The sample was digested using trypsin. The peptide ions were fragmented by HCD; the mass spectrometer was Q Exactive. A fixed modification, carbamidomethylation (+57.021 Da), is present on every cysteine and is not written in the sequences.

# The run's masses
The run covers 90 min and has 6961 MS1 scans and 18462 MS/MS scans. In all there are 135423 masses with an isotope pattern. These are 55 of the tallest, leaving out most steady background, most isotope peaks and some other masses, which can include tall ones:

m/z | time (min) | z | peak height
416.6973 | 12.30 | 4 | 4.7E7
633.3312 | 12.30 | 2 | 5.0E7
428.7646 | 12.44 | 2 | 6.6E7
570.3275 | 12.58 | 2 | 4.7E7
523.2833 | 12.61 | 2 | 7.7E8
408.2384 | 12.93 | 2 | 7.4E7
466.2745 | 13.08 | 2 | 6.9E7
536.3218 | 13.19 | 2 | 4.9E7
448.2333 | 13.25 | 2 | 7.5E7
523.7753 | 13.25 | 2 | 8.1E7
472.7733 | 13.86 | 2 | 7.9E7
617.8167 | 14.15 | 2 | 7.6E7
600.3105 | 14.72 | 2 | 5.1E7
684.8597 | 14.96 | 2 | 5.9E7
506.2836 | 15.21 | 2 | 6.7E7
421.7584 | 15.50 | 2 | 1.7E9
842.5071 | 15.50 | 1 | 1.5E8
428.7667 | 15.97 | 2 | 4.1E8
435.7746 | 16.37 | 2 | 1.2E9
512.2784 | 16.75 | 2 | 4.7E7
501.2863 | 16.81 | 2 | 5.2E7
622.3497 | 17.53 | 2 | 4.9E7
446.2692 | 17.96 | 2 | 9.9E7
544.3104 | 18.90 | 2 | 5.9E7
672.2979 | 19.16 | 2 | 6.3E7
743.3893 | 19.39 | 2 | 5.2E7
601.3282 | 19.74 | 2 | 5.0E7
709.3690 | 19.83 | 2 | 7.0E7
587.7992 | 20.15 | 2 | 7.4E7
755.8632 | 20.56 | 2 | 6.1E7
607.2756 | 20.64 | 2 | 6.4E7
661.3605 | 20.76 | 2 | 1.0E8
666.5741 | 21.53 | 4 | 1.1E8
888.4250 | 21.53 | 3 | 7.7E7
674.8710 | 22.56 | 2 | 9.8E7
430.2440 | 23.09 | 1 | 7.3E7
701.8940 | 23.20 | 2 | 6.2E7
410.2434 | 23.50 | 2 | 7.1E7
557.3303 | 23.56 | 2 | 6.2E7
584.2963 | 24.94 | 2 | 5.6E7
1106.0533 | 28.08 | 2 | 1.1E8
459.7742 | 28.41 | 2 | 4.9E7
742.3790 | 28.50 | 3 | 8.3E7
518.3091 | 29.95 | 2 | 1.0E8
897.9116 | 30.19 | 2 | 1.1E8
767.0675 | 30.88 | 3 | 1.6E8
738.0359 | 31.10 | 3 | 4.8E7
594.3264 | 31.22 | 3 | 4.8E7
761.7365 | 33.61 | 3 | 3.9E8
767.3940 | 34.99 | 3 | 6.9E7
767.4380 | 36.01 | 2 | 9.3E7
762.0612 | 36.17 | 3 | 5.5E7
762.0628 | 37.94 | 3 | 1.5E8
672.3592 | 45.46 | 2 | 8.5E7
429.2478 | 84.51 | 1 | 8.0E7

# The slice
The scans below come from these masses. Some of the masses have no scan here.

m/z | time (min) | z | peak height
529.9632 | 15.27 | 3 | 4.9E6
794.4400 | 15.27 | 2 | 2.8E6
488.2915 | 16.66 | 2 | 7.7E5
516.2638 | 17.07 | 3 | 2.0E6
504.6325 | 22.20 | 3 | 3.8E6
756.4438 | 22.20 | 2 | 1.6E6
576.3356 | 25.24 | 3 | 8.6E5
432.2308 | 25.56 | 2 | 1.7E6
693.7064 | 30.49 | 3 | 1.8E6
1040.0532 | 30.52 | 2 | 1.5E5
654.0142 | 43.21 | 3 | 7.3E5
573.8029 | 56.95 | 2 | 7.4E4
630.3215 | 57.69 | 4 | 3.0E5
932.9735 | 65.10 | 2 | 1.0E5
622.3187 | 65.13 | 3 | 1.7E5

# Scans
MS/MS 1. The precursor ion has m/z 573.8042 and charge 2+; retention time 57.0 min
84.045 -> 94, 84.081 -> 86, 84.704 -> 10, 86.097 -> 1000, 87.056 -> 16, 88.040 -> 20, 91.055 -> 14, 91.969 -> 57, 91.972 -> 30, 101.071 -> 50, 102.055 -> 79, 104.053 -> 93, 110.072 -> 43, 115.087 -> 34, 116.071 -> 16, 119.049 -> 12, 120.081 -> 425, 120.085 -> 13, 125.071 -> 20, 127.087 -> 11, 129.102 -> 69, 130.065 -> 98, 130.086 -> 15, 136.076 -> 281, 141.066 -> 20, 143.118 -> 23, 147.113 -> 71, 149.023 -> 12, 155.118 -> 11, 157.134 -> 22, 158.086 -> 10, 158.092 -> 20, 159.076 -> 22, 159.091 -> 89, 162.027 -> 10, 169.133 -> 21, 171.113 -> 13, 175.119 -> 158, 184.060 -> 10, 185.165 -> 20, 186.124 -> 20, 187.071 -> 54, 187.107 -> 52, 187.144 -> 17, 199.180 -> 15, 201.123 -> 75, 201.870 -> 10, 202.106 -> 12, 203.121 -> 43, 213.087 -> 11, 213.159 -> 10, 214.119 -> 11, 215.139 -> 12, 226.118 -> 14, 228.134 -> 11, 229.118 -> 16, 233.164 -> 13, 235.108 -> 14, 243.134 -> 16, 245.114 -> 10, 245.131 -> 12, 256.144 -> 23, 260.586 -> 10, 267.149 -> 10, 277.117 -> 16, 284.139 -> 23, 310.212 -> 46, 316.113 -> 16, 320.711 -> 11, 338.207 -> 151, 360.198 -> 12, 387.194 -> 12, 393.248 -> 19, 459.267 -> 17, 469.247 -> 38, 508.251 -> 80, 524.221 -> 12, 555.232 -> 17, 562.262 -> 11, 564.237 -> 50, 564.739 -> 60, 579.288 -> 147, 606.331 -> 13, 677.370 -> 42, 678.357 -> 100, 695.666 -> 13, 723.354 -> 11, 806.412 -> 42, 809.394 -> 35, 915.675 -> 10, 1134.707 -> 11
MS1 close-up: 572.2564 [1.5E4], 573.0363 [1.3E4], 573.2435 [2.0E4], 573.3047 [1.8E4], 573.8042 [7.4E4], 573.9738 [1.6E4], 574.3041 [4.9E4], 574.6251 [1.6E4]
Possible sequences: {"(-17.03)-QLLMVAGFER": "70%", "something unlisted": "30%"}
Fragment matches:
- y1, 175.119
- y4, 508.251
- y5, 579.288
- y6, 678.357
- y7, 809.394
- b3, 338.207
- b4, 469.247
- y1-NH3, 158.092
- y5-NH3, 562.262
- a1, 84.045
- a3, 310.212
- int. VA-CO, 143.118
- int. VA, 171.113
- int. VAG, 228.134
- int. LM, 245.131
- int. FE, 277.117
- imm. L/I, 86.097
- imm. Q, 101.071
- imm. E, 102.055
- imm. M, 104.053
- imm. F, 120.081

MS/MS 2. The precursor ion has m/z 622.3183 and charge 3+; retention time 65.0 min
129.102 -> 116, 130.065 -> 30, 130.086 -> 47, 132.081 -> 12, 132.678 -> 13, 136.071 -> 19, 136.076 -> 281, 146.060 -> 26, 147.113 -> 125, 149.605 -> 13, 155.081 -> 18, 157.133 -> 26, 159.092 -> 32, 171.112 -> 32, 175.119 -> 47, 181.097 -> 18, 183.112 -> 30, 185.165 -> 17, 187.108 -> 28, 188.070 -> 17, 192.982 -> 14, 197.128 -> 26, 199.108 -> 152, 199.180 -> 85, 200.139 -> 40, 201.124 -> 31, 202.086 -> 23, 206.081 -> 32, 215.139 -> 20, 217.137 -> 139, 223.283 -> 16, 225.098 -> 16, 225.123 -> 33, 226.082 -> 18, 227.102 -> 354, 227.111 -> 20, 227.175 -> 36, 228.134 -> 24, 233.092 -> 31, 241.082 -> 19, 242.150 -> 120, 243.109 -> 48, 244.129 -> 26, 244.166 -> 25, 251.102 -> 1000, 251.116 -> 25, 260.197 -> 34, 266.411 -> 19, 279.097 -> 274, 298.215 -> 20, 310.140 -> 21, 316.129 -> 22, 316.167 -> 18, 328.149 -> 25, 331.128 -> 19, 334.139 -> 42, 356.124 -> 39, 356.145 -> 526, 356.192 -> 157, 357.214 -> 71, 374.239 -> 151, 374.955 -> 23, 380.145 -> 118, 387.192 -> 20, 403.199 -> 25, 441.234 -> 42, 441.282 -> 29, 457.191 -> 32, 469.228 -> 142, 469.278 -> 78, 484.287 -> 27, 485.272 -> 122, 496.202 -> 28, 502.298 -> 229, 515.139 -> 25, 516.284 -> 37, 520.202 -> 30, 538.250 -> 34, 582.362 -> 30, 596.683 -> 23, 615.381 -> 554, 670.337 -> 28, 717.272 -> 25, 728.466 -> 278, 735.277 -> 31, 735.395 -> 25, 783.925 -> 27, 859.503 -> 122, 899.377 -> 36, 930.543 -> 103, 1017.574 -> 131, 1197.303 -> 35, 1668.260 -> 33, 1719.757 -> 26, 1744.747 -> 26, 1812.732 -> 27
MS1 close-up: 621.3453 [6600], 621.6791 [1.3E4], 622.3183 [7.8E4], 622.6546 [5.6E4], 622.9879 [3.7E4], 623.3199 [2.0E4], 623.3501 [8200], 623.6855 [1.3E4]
Possible sequences: {"DYTPEEISAMILQNLK": "99%"}
Fragment matches:
- y1, 147.113
- y2, 260.197
- y3, 374.239
- y4, 502.298
- y5, 615.381
- y6, 728.466
- y7, 859.503
- y8, 930.543
- y9, 1017.574
- b2, 279.097
- b3, 380.145
- b6, 735.277
- y1-H2O, 129.102
- y1-NH3, 130.086
- y3-NH3, 357.214
- y4-H2O, 484.287
- y4-NH3, 485.272
- b6-H2O, 717.272
- a2, 251.102
- int. TP-CO, 171.112
- int. TP-H2O, 181.097
- int. IS-H2O, 183.112
- int. TP, 199.108
- int. IL-CO, 199.180
- int. NL-CO, 200.139
- int. IS, 201.124
- int. PE, 227.102
- int. IL, 227.175
- int. NL, 228.134
- int. LQ, 242.150
- int. QN, 243.109
- int. TPE-H2O, 310.140
- int. AMI, 316.167
- int. TPE, 328.149
- int. PEE, 356.145
- int. LQN, 356.192
- int. ISAM, 403.199
- int. TPEE, 457.191
- int. PEEI, 469.228
- int. ILQN, 469.278
- imm. Y, 136.076

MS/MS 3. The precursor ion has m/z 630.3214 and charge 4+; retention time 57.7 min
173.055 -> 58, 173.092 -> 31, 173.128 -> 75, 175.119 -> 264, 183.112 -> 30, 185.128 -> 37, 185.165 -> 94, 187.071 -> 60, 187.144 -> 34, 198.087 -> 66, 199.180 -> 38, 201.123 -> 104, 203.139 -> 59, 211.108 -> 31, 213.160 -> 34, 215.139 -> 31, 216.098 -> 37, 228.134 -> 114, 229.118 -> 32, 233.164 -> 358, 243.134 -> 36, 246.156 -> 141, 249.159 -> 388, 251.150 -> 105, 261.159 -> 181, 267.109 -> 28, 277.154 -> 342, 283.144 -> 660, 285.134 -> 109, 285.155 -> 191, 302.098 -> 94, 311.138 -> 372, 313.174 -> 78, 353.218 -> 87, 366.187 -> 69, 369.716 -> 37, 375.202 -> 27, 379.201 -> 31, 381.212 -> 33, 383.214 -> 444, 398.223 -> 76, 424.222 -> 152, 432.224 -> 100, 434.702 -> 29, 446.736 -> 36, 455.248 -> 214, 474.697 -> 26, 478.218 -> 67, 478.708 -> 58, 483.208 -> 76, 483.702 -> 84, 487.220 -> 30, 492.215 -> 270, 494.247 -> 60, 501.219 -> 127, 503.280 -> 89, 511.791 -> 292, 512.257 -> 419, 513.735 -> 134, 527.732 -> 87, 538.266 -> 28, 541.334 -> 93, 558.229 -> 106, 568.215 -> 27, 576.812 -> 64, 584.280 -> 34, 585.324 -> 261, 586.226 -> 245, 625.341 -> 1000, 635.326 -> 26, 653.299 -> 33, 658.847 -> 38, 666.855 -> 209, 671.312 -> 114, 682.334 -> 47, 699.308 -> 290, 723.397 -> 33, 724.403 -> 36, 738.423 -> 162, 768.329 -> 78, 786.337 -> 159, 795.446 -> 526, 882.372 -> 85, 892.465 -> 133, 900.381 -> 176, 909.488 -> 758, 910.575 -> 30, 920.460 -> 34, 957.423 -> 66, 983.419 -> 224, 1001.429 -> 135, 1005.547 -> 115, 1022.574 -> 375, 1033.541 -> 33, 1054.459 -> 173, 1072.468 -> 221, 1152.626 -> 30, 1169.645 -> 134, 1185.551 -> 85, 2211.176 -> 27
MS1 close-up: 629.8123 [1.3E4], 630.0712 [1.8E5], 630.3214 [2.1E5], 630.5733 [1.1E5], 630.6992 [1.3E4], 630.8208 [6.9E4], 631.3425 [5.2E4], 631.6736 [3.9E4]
Possible sequences: {"DGEFHLSDTALYFLNGILEHAR": "90%"}
Fragment matches:
- y1, 175.119
- y2, 246.156
- y3, 383.214
- y4, 512.257
- y5, 625.341
- y5^2, 313.174
- y6, 738.423
- y6^2, 369.716
- y7, 795.446
- y7^2, 398.223
- y8, 909.488
- y8^2, 455.248
- y9, 1022.574
- y9^2, 511.791
- y10, 1169.645
- y10^2, 585.324
- y11^2, 666.855
- y12^2, 723.397
- b2, 173.055
- b3, 302.098
- b5, 586.226
- b6, 699.308
- b7, 786.337
- y3-NH3, 366.187
- y4-H2O, 494.247
- y8-NH3, 892.465
- y8-NH3^2, 446.736
- y9-NH3, 1005.547
- y9-NH3^2, 503.280
- y10-NH3^2, 576.812
- b5-H2O, 568.215
- b7-H2O, 768.329
- a5, 558.229
- a6, 671.312
- int. TA, 173.092
- int. LS-CO, 173.128
- int. LS-H2O, 183.112
- int. AL, 185.128
- int. GE, 187.071
- int. LS, 201.123
- int. LE-CO, 215.139
- int. LN, 228.134
- int. FL-CO, 233.164
- int. LE, 243.134
- int. LY-CO, 249.159
- int. HL, 251.150
- int. FL, 261.159
- int. EH, 267.109
- int. LY, 277.154
- int. YF-CO, 283.144
- int. FH, 285.134
- int. LNG, 285.155
- int. YF, 311.138
- int. FLN, 375.202
- int. LYF, 424.222
- int. FLNG, 432.224
- int. YFLN, 538.266

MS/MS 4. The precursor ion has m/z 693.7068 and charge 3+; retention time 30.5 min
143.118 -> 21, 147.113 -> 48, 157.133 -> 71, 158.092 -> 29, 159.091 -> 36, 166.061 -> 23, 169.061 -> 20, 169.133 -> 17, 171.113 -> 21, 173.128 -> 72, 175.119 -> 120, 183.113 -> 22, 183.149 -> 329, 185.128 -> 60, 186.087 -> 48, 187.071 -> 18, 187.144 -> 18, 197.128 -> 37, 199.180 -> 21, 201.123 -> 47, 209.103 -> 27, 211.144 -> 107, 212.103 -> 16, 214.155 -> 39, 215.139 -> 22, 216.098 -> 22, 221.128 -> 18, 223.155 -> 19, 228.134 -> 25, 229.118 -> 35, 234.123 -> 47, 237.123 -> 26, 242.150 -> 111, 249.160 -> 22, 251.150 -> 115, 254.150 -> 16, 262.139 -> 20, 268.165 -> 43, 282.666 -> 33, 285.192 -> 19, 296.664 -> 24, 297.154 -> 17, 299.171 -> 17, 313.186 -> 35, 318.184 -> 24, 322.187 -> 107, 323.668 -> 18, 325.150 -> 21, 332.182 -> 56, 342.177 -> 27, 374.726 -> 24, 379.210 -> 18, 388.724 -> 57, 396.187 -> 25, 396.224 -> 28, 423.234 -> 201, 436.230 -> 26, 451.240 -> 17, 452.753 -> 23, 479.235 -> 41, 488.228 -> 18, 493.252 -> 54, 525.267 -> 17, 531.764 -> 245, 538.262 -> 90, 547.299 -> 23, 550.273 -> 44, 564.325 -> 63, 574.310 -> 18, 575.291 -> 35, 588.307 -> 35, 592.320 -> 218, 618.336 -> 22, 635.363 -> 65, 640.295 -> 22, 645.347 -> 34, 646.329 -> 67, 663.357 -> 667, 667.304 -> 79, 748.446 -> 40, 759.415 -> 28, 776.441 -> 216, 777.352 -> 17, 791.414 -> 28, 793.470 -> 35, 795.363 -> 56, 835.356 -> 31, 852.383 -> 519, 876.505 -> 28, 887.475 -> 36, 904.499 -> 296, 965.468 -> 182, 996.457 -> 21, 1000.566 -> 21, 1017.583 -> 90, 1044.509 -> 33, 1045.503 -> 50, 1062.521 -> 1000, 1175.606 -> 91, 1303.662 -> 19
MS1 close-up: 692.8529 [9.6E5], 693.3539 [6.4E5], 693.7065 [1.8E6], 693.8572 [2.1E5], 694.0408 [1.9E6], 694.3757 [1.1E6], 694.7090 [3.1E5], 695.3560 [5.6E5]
Possible sequences: {"LHANGVAIQLPIGQEDTFR": "99%"}
Fragment matches:
- y1, 175.119
- y3, 423.234
- y4, 538.262
- y5, 667.304
- y6, 795.363
- y7, 852.383
- y8, 965.468
- y9, 1062.521
- y9^2, 531.764
- y10, 1175.606
- y10^2, 588.307
- y11, 1303.662
- b2, 251.150
- b3, 322.187
- b4, 436.230
- b5, 493.252
- b6, 592.320
- b6^2, 296.664
- b7, 663.357
- b7^2, 332.182
- b8, 776.441
- b8^2, 388.724
- b9, 904.499
- b9^2, 452.753
- b10, 1017.583
- y1-NH3, 158.092
- y5-H2O^2, 325.150
- y6-H2O, 777.352
- y7-NH3, 835.356
- y9-H2O, 1044.509
- y9-NH3, 1045.503
- b6-H2O, 574.310
- b6-NH3, 575.291
- b7-H2O, 645.347
- b7-NH3, 646.329
- b7-NH3^2, 323.668
- b8-NH3, 759.415
- b9-NH3, 887.475
- a2, 223.155
- a6, 564.325
- a7, 635.363
- a8, 748.446
- a9, 876.505
- int. VA-CO, 143.118
- int. AI-CO, 157.133
- int. VA, 171.113
- int. LP-CO, 183.149
- int. AI, 185.128
- int. AN, 186.087
- int. HA, 209.103
- int. LP, 211.144
- int. IQ-CO, 214.155
- int. GVA, 228.134
- int. IQ, 242.150
- int. PIG, 268.165
- int. IGQ, 299.171
- int. AIQ, 313.186
- int. ANGV, 342.177
- int. PIGQ, 396.224
- int. PIGQE, 525.267
- int. PIGQED, 640.295

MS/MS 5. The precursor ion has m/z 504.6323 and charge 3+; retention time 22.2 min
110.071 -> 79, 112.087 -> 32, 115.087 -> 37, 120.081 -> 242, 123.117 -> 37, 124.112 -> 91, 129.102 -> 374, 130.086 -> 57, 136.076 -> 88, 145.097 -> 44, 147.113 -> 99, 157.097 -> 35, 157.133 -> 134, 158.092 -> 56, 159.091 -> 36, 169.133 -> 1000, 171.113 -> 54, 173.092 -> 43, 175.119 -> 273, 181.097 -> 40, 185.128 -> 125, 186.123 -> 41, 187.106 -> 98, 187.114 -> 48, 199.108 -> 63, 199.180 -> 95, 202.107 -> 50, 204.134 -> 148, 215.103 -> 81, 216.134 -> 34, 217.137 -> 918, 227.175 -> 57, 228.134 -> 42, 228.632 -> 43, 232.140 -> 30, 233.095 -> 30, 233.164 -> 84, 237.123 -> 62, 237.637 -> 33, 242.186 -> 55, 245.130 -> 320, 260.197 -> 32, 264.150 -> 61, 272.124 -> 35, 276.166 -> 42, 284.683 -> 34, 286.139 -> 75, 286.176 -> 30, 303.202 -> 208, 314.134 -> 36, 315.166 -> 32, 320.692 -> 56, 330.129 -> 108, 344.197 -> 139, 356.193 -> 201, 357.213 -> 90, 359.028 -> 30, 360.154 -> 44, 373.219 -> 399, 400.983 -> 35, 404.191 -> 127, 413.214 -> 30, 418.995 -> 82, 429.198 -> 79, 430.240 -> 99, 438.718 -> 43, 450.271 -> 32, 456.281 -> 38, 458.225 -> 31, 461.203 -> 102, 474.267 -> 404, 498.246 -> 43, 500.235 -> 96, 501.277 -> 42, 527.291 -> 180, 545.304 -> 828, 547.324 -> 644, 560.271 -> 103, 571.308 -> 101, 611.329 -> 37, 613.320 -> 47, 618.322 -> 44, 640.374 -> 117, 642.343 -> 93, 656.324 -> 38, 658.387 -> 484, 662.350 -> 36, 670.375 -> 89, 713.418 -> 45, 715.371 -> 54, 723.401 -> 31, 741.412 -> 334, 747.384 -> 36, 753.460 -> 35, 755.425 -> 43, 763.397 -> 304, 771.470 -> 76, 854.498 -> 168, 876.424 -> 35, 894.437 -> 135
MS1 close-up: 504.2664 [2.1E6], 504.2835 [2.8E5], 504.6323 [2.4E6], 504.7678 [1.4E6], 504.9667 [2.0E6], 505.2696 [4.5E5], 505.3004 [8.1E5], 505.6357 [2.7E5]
Possible sequences: {"LKDVDVAILATPTR": "99%"}
Fragment matches:
- y1, 175.119
- y2, 276.166
- y3, 373.219
- y3^2, 187.114
- y4, 474.267
- y4^2, 237.637
- y5, 545.304
- y6, 658.387
- y7, 771.470
- b2, 242.186
- b3, 357.213
- b4, 456.281
- b5, 571.308
- b6, 670.375
- b7, 741.412
- b8, 854.498
- y1-NH3, 158.092
- y3-NH3, 356.193
- y4-H2O^2, 228.632
- y5-H2O, 527.291
- y5-H2O^2, 264.150
- y6-H2O, 640.374
- y6-H2O^2, 320.692
- y7-H2O, 753.460
- b7-H2O, 723.401
- a7, 713.418
- int. DVA, 286.139
- int. LAT, 286.176
- int. DVD, 330.129
- int. DVDV, 429.198
- int. KDVD, 458.225
- imm. R-NH3, 112.087

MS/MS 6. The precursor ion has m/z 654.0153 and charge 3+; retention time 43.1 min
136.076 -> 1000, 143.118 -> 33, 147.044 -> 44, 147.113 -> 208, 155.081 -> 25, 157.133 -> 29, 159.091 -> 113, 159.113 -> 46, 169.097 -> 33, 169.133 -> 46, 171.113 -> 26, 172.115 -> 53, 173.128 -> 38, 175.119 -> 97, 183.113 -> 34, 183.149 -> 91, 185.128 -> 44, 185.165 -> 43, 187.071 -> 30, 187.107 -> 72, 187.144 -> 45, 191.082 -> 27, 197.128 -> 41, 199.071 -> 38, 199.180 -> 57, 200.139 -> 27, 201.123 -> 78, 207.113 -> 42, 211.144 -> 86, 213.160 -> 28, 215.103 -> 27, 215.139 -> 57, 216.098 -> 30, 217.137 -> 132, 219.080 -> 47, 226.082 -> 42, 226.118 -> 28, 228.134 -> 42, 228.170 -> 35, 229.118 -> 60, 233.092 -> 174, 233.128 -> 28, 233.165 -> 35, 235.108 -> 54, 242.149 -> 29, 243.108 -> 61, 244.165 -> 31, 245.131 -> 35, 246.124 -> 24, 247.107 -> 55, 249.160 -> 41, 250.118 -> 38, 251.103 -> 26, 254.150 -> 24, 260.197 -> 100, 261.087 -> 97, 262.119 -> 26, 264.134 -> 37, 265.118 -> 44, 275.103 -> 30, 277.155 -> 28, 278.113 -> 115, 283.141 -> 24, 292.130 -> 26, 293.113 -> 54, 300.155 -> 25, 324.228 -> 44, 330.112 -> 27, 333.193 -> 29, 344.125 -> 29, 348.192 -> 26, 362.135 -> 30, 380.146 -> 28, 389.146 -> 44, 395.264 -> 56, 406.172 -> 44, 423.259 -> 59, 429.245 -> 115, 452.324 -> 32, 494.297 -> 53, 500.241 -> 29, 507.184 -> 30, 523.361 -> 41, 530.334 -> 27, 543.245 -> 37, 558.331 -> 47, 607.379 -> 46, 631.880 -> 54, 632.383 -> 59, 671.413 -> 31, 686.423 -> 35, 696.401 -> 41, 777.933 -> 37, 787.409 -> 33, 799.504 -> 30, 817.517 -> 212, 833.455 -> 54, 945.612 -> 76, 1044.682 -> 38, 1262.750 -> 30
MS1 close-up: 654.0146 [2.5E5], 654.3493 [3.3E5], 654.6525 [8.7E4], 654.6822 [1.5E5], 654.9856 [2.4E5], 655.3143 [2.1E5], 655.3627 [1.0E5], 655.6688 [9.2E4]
Possible sequences: {"YNQYESMVKPLLAYLK": "99%"}
Fragment matches:
- y1, 147.113
- y2, 260.197
- y3, 423.259
- y4, 494.297
- y5, 607.379
- y7, 817.517
- y8, 945.612
- y9, 1044.682
- y11, 1262.750
- y11^2, 631.880
- y12^2, 696.401
- y13^2, 777.933
- b2, 278.113
- b3, 406.172
- y14-NH3^2, 833.455
- b2-NH3, 261.087
- b3-NH3, 389.146
- a2, 250.118
- int. PLL, 324.228
- int. LAY, 348.192
- int. YES-H2O, 362.135
- int. YES, 380.146
- int. PLLA, 395.264
- int. KPLL, 452.324
- int. PLLAY, 558.331
- int. PLLAYL, 671.413
- imm. Y, 136.076
- y11^2 13C, 632.383

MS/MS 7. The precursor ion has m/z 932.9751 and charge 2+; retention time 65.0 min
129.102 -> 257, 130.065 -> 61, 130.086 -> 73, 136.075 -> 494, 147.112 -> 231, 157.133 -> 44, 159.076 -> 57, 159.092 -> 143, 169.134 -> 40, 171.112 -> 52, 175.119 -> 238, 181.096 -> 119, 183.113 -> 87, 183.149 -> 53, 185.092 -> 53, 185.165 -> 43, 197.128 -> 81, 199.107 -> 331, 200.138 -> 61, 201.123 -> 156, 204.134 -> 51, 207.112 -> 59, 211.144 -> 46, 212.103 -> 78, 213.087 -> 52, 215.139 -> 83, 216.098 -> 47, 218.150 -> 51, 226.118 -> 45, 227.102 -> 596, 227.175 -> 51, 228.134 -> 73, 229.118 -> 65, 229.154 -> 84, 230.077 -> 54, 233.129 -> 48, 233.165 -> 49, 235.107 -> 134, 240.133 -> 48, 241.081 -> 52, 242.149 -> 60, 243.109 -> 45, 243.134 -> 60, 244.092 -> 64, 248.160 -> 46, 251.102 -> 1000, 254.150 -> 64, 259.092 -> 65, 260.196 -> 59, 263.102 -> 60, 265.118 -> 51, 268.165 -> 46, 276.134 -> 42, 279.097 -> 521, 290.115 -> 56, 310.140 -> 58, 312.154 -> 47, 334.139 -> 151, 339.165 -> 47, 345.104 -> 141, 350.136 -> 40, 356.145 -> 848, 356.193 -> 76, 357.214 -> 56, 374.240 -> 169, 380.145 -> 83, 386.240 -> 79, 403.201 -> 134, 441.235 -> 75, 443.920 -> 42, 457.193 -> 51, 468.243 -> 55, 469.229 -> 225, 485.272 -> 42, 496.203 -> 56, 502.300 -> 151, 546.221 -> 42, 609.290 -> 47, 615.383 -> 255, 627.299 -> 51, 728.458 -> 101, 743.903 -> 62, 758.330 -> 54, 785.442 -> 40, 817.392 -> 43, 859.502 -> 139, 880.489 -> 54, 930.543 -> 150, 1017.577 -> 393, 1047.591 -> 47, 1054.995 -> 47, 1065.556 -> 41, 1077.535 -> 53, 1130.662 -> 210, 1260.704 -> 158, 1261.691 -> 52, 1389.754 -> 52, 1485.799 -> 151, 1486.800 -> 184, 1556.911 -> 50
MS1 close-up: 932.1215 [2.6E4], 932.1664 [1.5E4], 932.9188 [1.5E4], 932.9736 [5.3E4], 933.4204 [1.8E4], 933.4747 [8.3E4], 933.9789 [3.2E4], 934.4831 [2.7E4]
The same neutral mass as scan 2, at another charge and at about the same time. The peaks in common include scan 2's y2, y3, y4, y5, y6, y7, y8 and y9.
Possible sequences: {"DYTPEEISAMILQNLK": "99%"}
Fragment matches:
- y1, 147.112
- y2, 260.196
- y3, 374.240
- y4, 502.300
- y5, 615.383
- y6, 728.458
- y7, 859.502
- y8, 930.543
- y9, 1017.577
- y10, 1130.662
- y13, 1485.799
- b2, 279.097
- b3, 380.145
- y1-H2O, 129.102
- y1-NH3, 130.086
- y3-NH3, 357.214
- y4-NH3, 485.272
- a2, 251.102
- int. SAM, 290.115
- int. PEE, 356.145
- int. LQN, 356.193
- int. ISAM, 403.201
- int. TPEE, 457.193
- int. PEEI, 469.229
- int. PEEISA, 627.299
- imm. Y, 136.075
- y13 13C, 1486.800

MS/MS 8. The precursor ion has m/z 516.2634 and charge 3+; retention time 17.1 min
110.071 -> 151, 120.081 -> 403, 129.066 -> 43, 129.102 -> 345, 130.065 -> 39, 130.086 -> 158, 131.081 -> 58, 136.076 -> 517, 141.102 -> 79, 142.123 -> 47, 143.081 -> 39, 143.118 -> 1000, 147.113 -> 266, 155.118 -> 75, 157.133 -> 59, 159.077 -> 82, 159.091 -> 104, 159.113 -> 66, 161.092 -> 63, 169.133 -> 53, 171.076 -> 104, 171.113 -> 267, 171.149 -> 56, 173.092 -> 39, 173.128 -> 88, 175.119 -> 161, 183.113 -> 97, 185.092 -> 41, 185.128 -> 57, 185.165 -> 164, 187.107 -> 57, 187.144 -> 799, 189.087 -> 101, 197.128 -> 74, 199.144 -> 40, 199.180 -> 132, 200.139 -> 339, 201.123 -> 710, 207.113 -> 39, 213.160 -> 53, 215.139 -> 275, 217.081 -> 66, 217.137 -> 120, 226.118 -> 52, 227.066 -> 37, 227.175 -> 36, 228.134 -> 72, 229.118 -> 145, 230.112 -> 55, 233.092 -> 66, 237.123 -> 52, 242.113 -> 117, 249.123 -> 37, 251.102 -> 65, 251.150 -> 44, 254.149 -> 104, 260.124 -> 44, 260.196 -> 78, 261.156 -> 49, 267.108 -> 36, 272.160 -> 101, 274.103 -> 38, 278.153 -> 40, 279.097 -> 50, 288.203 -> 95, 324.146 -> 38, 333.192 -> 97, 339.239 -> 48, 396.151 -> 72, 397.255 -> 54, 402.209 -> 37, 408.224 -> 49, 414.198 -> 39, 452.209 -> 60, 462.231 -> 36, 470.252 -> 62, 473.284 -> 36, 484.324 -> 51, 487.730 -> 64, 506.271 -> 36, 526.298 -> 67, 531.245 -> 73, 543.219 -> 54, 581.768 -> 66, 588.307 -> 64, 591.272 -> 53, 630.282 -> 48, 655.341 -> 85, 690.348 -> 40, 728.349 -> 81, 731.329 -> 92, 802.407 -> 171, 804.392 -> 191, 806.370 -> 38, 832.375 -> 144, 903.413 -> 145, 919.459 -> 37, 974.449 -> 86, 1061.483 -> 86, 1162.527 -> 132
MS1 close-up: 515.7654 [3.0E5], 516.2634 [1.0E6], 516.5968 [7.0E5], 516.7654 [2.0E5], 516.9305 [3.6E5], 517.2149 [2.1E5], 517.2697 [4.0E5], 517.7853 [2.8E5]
Possible sequences: {"GITITSAATTCHWK": "99%"}
Fragment matches:
- y1, 147.113
- y2, 333.192
- y3, 470.252
- y4, 630.282
- y5, 731.329
- y6, 832.375
- y7, 903.413
- y7^2, 452.209
- y8, 974.449
- y8^2, 487.730
- y9, 1061.483
- y9^2, 531.245
- y10, 1162.527
- y10^2, 581.768
- b2, 171.113
- b3, 272.160
- y1-H2O, 129.102
- y1-NH3, 130.086
- b3-H2O, 254.149
- a2, 143.118
- int. SAA, 230.112
- int. TSA-H2O, 242.113
- int. TSA, 260.124
- imm. H, 110.071
- imm. W, 159.091

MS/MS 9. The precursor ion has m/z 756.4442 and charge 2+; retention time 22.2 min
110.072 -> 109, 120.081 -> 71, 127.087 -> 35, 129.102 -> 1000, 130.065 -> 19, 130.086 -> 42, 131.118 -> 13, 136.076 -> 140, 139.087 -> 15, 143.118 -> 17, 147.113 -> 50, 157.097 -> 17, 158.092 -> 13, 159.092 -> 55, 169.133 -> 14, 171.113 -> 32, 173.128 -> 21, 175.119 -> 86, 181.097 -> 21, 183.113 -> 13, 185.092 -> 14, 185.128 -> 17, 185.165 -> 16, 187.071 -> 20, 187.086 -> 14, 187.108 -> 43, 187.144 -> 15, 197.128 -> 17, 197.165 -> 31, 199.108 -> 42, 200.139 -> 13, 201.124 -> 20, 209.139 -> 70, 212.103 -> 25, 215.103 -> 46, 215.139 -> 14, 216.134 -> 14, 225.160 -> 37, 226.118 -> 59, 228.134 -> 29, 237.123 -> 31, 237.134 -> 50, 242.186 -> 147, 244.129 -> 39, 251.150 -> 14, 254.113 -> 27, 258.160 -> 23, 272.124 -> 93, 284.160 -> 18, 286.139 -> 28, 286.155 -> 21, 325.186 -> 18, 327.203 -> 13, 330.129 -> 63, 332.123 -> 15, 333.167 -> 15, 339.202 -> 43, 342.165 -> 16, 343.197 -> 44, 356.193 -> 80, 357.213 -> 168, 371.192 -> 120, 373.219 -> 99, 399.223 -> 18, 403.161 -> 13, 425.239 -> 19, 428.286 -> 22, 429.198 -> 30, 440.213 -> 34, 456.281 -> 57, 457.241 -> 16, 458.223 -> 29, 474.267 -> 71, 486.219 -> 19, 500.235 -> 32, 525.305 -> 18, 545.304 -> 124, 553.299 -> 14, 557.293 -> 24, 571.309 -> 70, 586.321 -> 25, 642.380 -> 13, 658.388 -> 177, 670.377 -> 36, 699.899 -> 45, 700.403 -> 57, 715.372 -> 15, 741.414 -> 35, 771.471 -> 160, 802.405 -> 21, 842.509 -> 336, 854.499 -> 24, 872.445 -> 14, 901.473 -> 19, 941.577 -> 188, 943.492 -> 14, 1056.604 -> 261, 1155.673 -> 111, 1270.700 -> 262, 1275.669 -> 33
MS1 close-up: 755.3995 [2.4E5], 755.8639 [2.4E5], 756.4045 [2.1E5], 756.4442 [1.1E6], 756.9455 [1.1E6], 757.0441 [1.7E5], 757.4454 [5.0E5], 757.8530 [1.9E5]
The same neutral mass as scan 5, at another charge and at about the same time. Shared peaks include that scan's b7, b8, y1, y3, y4, y5, y6 and y7.
Possible sequences: {"LKDVDVAILATPTR": "99%"}
Fragment matches:
- y1, 175.119
- y3, 373.219
- y4, 474.267
- y5, 545.304
- y6, 658.388
- y7, 771.471
- y8, 842.509
- y9, 941.577
- y10, 1056.604
- y11, 1155.673
- y12, 1270.700
- y13^2, 699.899
- b2, 242.186
- b3, 357.213
- b4, 456.281
- b5, 571.309
- b6, 670.377
- b7, 741.414
- b8, 854.499
- y1-NH3, 158.092
- y3-NH3, 356.193
- y4-NH3, 457.241
- b2-NH3, 225.160
- b3-H2O, 339.202
- b5-H2O, 553.299
- a4, 428.286
- a6, 642.380
- int. VA-CO, 143.118
- int. VA, 171.113
- int. TP-H2O, 181.097
- int. AI, 185.128
- int. DV-CO, 187.108
- int. TP, 199.108
- int. DV, 215.103
- int. KD-CO, 216.134
- int. KD, 244.129
- int. DVA, 286.139
- int. DVD, 330.129
- int. KDV, 343.197
- int. ATPT, 371.192
- int. DVAI, 399.223
- int. DVDV, 429.198
- int. KDVD, 458.223
- y13^2 13C, 700.403

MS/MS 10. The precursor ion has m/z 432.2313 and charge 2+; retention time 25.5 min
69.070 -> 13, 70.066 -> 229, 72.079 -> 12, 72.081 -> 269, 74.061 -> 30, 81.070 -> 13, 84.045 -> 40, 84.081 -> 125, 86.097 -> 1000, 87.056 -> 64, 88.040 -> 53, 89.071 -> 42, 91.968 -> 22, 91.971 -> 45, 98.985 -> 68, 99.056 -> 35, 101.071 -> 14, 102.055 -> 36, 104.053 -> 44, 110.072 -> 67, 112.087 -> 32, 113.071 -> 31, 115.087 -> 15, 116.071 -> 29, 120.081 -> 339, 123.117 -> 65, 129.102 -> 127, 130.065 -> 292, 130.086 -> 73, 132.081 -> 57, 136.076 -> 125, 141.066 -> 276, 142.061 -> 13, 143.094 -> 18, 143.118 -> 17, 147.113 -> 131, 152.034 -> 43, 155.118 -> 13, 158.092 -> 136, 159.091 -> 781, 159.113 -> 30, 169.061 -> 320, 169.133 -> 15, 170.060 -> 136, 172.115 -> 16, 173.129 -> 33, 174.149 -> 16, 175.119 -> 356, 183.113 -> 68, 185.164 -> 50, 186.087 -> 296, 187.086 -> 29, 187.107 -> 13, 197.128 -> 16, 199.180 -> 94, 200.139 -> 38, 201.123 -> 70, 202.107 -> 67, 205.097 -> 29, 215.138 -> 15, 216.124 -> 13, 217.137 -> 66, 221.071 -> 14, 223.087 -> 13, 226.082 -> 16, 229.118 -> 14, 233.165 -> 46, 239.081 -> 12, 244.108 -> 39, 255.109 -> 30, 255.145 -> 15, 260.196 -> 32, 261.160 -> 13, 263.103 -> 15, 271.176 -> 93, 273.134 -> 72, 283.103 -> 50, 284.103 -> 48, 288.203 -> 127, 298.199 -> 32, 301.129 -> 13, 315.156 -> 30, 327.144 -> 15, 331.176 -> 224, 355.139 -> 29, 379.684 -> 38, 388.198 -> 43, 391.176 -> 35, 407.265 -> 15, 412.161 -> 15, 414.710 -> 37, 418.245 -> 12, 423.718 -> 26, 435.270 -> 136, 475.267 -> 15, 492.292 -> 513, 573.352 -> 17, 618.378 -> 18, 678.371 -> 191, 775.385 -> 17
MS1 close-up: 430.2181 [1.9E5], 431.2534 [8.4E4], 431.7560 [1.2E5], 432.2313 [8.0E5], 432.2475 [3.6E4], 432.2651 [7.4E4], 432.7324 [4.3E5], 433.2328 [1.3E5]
Possible sequences: {"ANWGFLR": "98%"}
Fragment matches:
- y1, 175.119
- y2, 288.203
- y3, 435.270
- y4, 492.292
- y5, 678.371
- b2, 186.087
- y2-NH3, 271.176
- y3-NH3, 418.245
- y4-NH3, 475.267
- y5-NH3^2, 331.176
- y6-NH3, 775.385
- y6-NH3^2, 388.198
- b2-NH3, 169.061
- b3-NH3, 355.139
- b4-NH3, 412.161
- a2, 158.092
- precursor-NH3^2, 423.718
- int. GF, 205.097
- int. FL-CO, 233.165
- int. WG, 244.108
- int. FL, 261.160
- int. NW-CO, 273.134
- int. NW, 301.129
- int. WGF, 391.176
- imm. L/I, 86.097
- imm. N, 87.056
- imm. R-NH3, 112.087
- imm. F, 120.081
- imm. W, 159.091

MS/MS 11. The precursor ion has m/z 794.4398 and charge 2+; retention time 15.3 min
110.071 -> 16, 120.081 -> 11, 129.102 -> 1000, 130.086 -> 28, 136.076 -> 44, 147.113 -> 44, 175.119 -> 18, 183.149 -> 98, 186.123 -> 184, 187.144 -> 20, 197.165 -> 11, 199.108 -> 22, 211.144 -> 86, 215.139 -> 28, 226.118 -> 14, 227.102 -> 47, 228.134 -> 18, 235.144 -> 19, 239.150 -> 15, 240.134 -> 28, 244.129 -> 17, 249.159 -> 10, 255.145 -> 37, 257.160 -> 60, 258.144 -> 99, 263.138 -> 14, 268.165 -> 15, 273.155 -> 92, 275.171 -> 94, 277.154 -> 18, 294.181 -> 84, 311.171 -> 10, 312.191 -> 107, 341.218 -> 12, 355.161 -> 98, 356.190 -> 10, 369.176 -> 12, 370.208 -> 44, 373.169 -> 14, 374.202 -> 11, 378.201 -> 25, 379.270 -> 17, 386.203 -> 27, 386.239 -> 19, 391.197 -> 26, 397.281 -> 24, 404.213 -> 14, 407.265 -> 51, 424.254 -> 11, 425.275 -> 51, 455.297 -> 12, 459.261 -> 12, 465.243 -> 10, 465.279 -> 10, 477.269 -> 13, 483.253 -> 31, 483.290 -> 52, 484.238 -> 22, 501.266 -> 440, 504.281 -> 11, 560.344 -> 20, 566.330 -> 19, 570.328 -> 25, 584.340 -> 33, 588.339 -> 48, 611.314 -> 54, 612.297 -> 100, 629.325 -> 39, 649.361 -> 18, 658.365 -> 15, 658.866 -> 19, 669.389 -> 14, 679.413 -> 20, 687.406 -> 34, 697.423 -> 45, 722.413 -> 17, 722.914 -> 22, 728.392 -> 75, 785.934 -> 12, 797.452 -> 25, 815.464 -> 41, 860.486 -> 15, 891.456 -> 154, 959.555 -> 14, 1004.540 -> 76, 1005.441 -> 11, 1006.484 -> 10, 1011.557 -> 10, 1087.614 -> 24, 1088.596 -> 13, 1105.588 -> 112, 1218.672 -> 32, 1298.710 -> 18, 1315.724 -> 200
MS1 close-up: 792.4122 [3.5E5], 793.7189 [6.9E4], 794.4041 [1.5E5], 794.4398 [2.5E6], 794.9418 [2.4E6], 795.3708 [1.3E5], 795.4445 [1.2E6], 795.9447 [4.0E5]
Possible sequences: {"SGKPLTIYVQPEQK": "99%"}
Fragment matches:
- y1, 147.113
- y2, 275.171
- y3, 404.213
- y4, 501.266
- y5, 629.325
- y6, 728.392
- y7, 891.456
- y8, 1004.540
- y9, 1105.588
- y10, 1218.672
- y11, 1315.724
- y11^2, 658.365
- y12^2, 722.413
- b3, 273.155
- b4, 370.208
- b5, 483.290
- b6, 584.340
- b7, 697.423
- b8, 860.486
- b9, 959.555
- b10, 1087.614
- y1-H2O, 129.102
- y1-NH3, 130.086
- y2-H2O, 257.160
- y2-NH3, 258.144
- y3-H2O, 386.203
- y4-H2O, 483.253
- y4-NH3, 484.238
- y5-H2O, 611.314
- y5-NH3, 612.297
- y11-H2O^2, 649.361
- b3-H2O, 255.145
- b5-H2O, 465.279
- b6-H2O, 566.330
- b7-H2O, 679.413
- a5, 455.297
- precursor-NH3^2, 785.934
- int. PL-CO, 183.149
- int. GK, 186.123
- int. LT-CO, 187.144
- int. PE-CO, 199.108
- int. PL, 211.144
- int. LT, 215.139
- int. QP, 226.118
- int. PE, 227.102
- int. VQ, 228.134
- int. YV-CO, 235.144
- int. IY-CO, 249.159
- int. YV, 263.138
- int. IY, 277.154
- int. PLT-H2O, 294.181
- int. PLT, 312.191
- int. QPE, 355.161
- int. TIY, 378.201
- int. YVQ, 391.197
- int. PLTI, 425.275
- int. TIYV, 477.269
- int. IYVQ, 504.281
- int. PLTIY, 588.339
- int. PLTIYV, 687.406
- imm. Y, 136.076
- y11^2 13C, 658.866
- y12^2 13C, 722.914

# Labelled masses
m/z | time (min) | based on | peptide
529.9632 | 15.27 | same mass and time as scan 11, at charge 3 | SGKPLTIYVQPEQK
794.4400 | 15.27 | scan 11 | SGKPLTIYVQPEQK
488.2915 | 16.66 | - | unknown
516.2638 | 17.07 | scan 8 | GITITSAATTCHWK
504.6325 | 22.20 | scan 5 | LKDVDVAILATPTR
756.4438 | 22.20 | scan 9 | LKDVDVAILATPTR
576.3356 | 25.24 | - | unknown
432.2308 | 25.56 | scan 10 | ANWGFLR
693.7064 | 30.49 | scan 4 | LHANGVAIQLPIGQEDTFR
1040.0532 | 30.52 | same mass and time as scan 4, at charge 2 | LHANGVAIQLPIGQEDTFR
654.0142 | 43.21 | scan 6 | YNQYESMVKPLLAYLK
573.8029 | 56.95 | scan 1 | (-17.03)-QLLMVAGFER (uncertain)
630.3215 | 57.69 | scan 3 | DGEFHLSDTALYFLNGILEHAR
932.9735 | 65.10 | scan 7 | DYTPEEISAMILQNLK
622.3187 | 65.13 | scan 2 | DYTPEEISAMILQNLK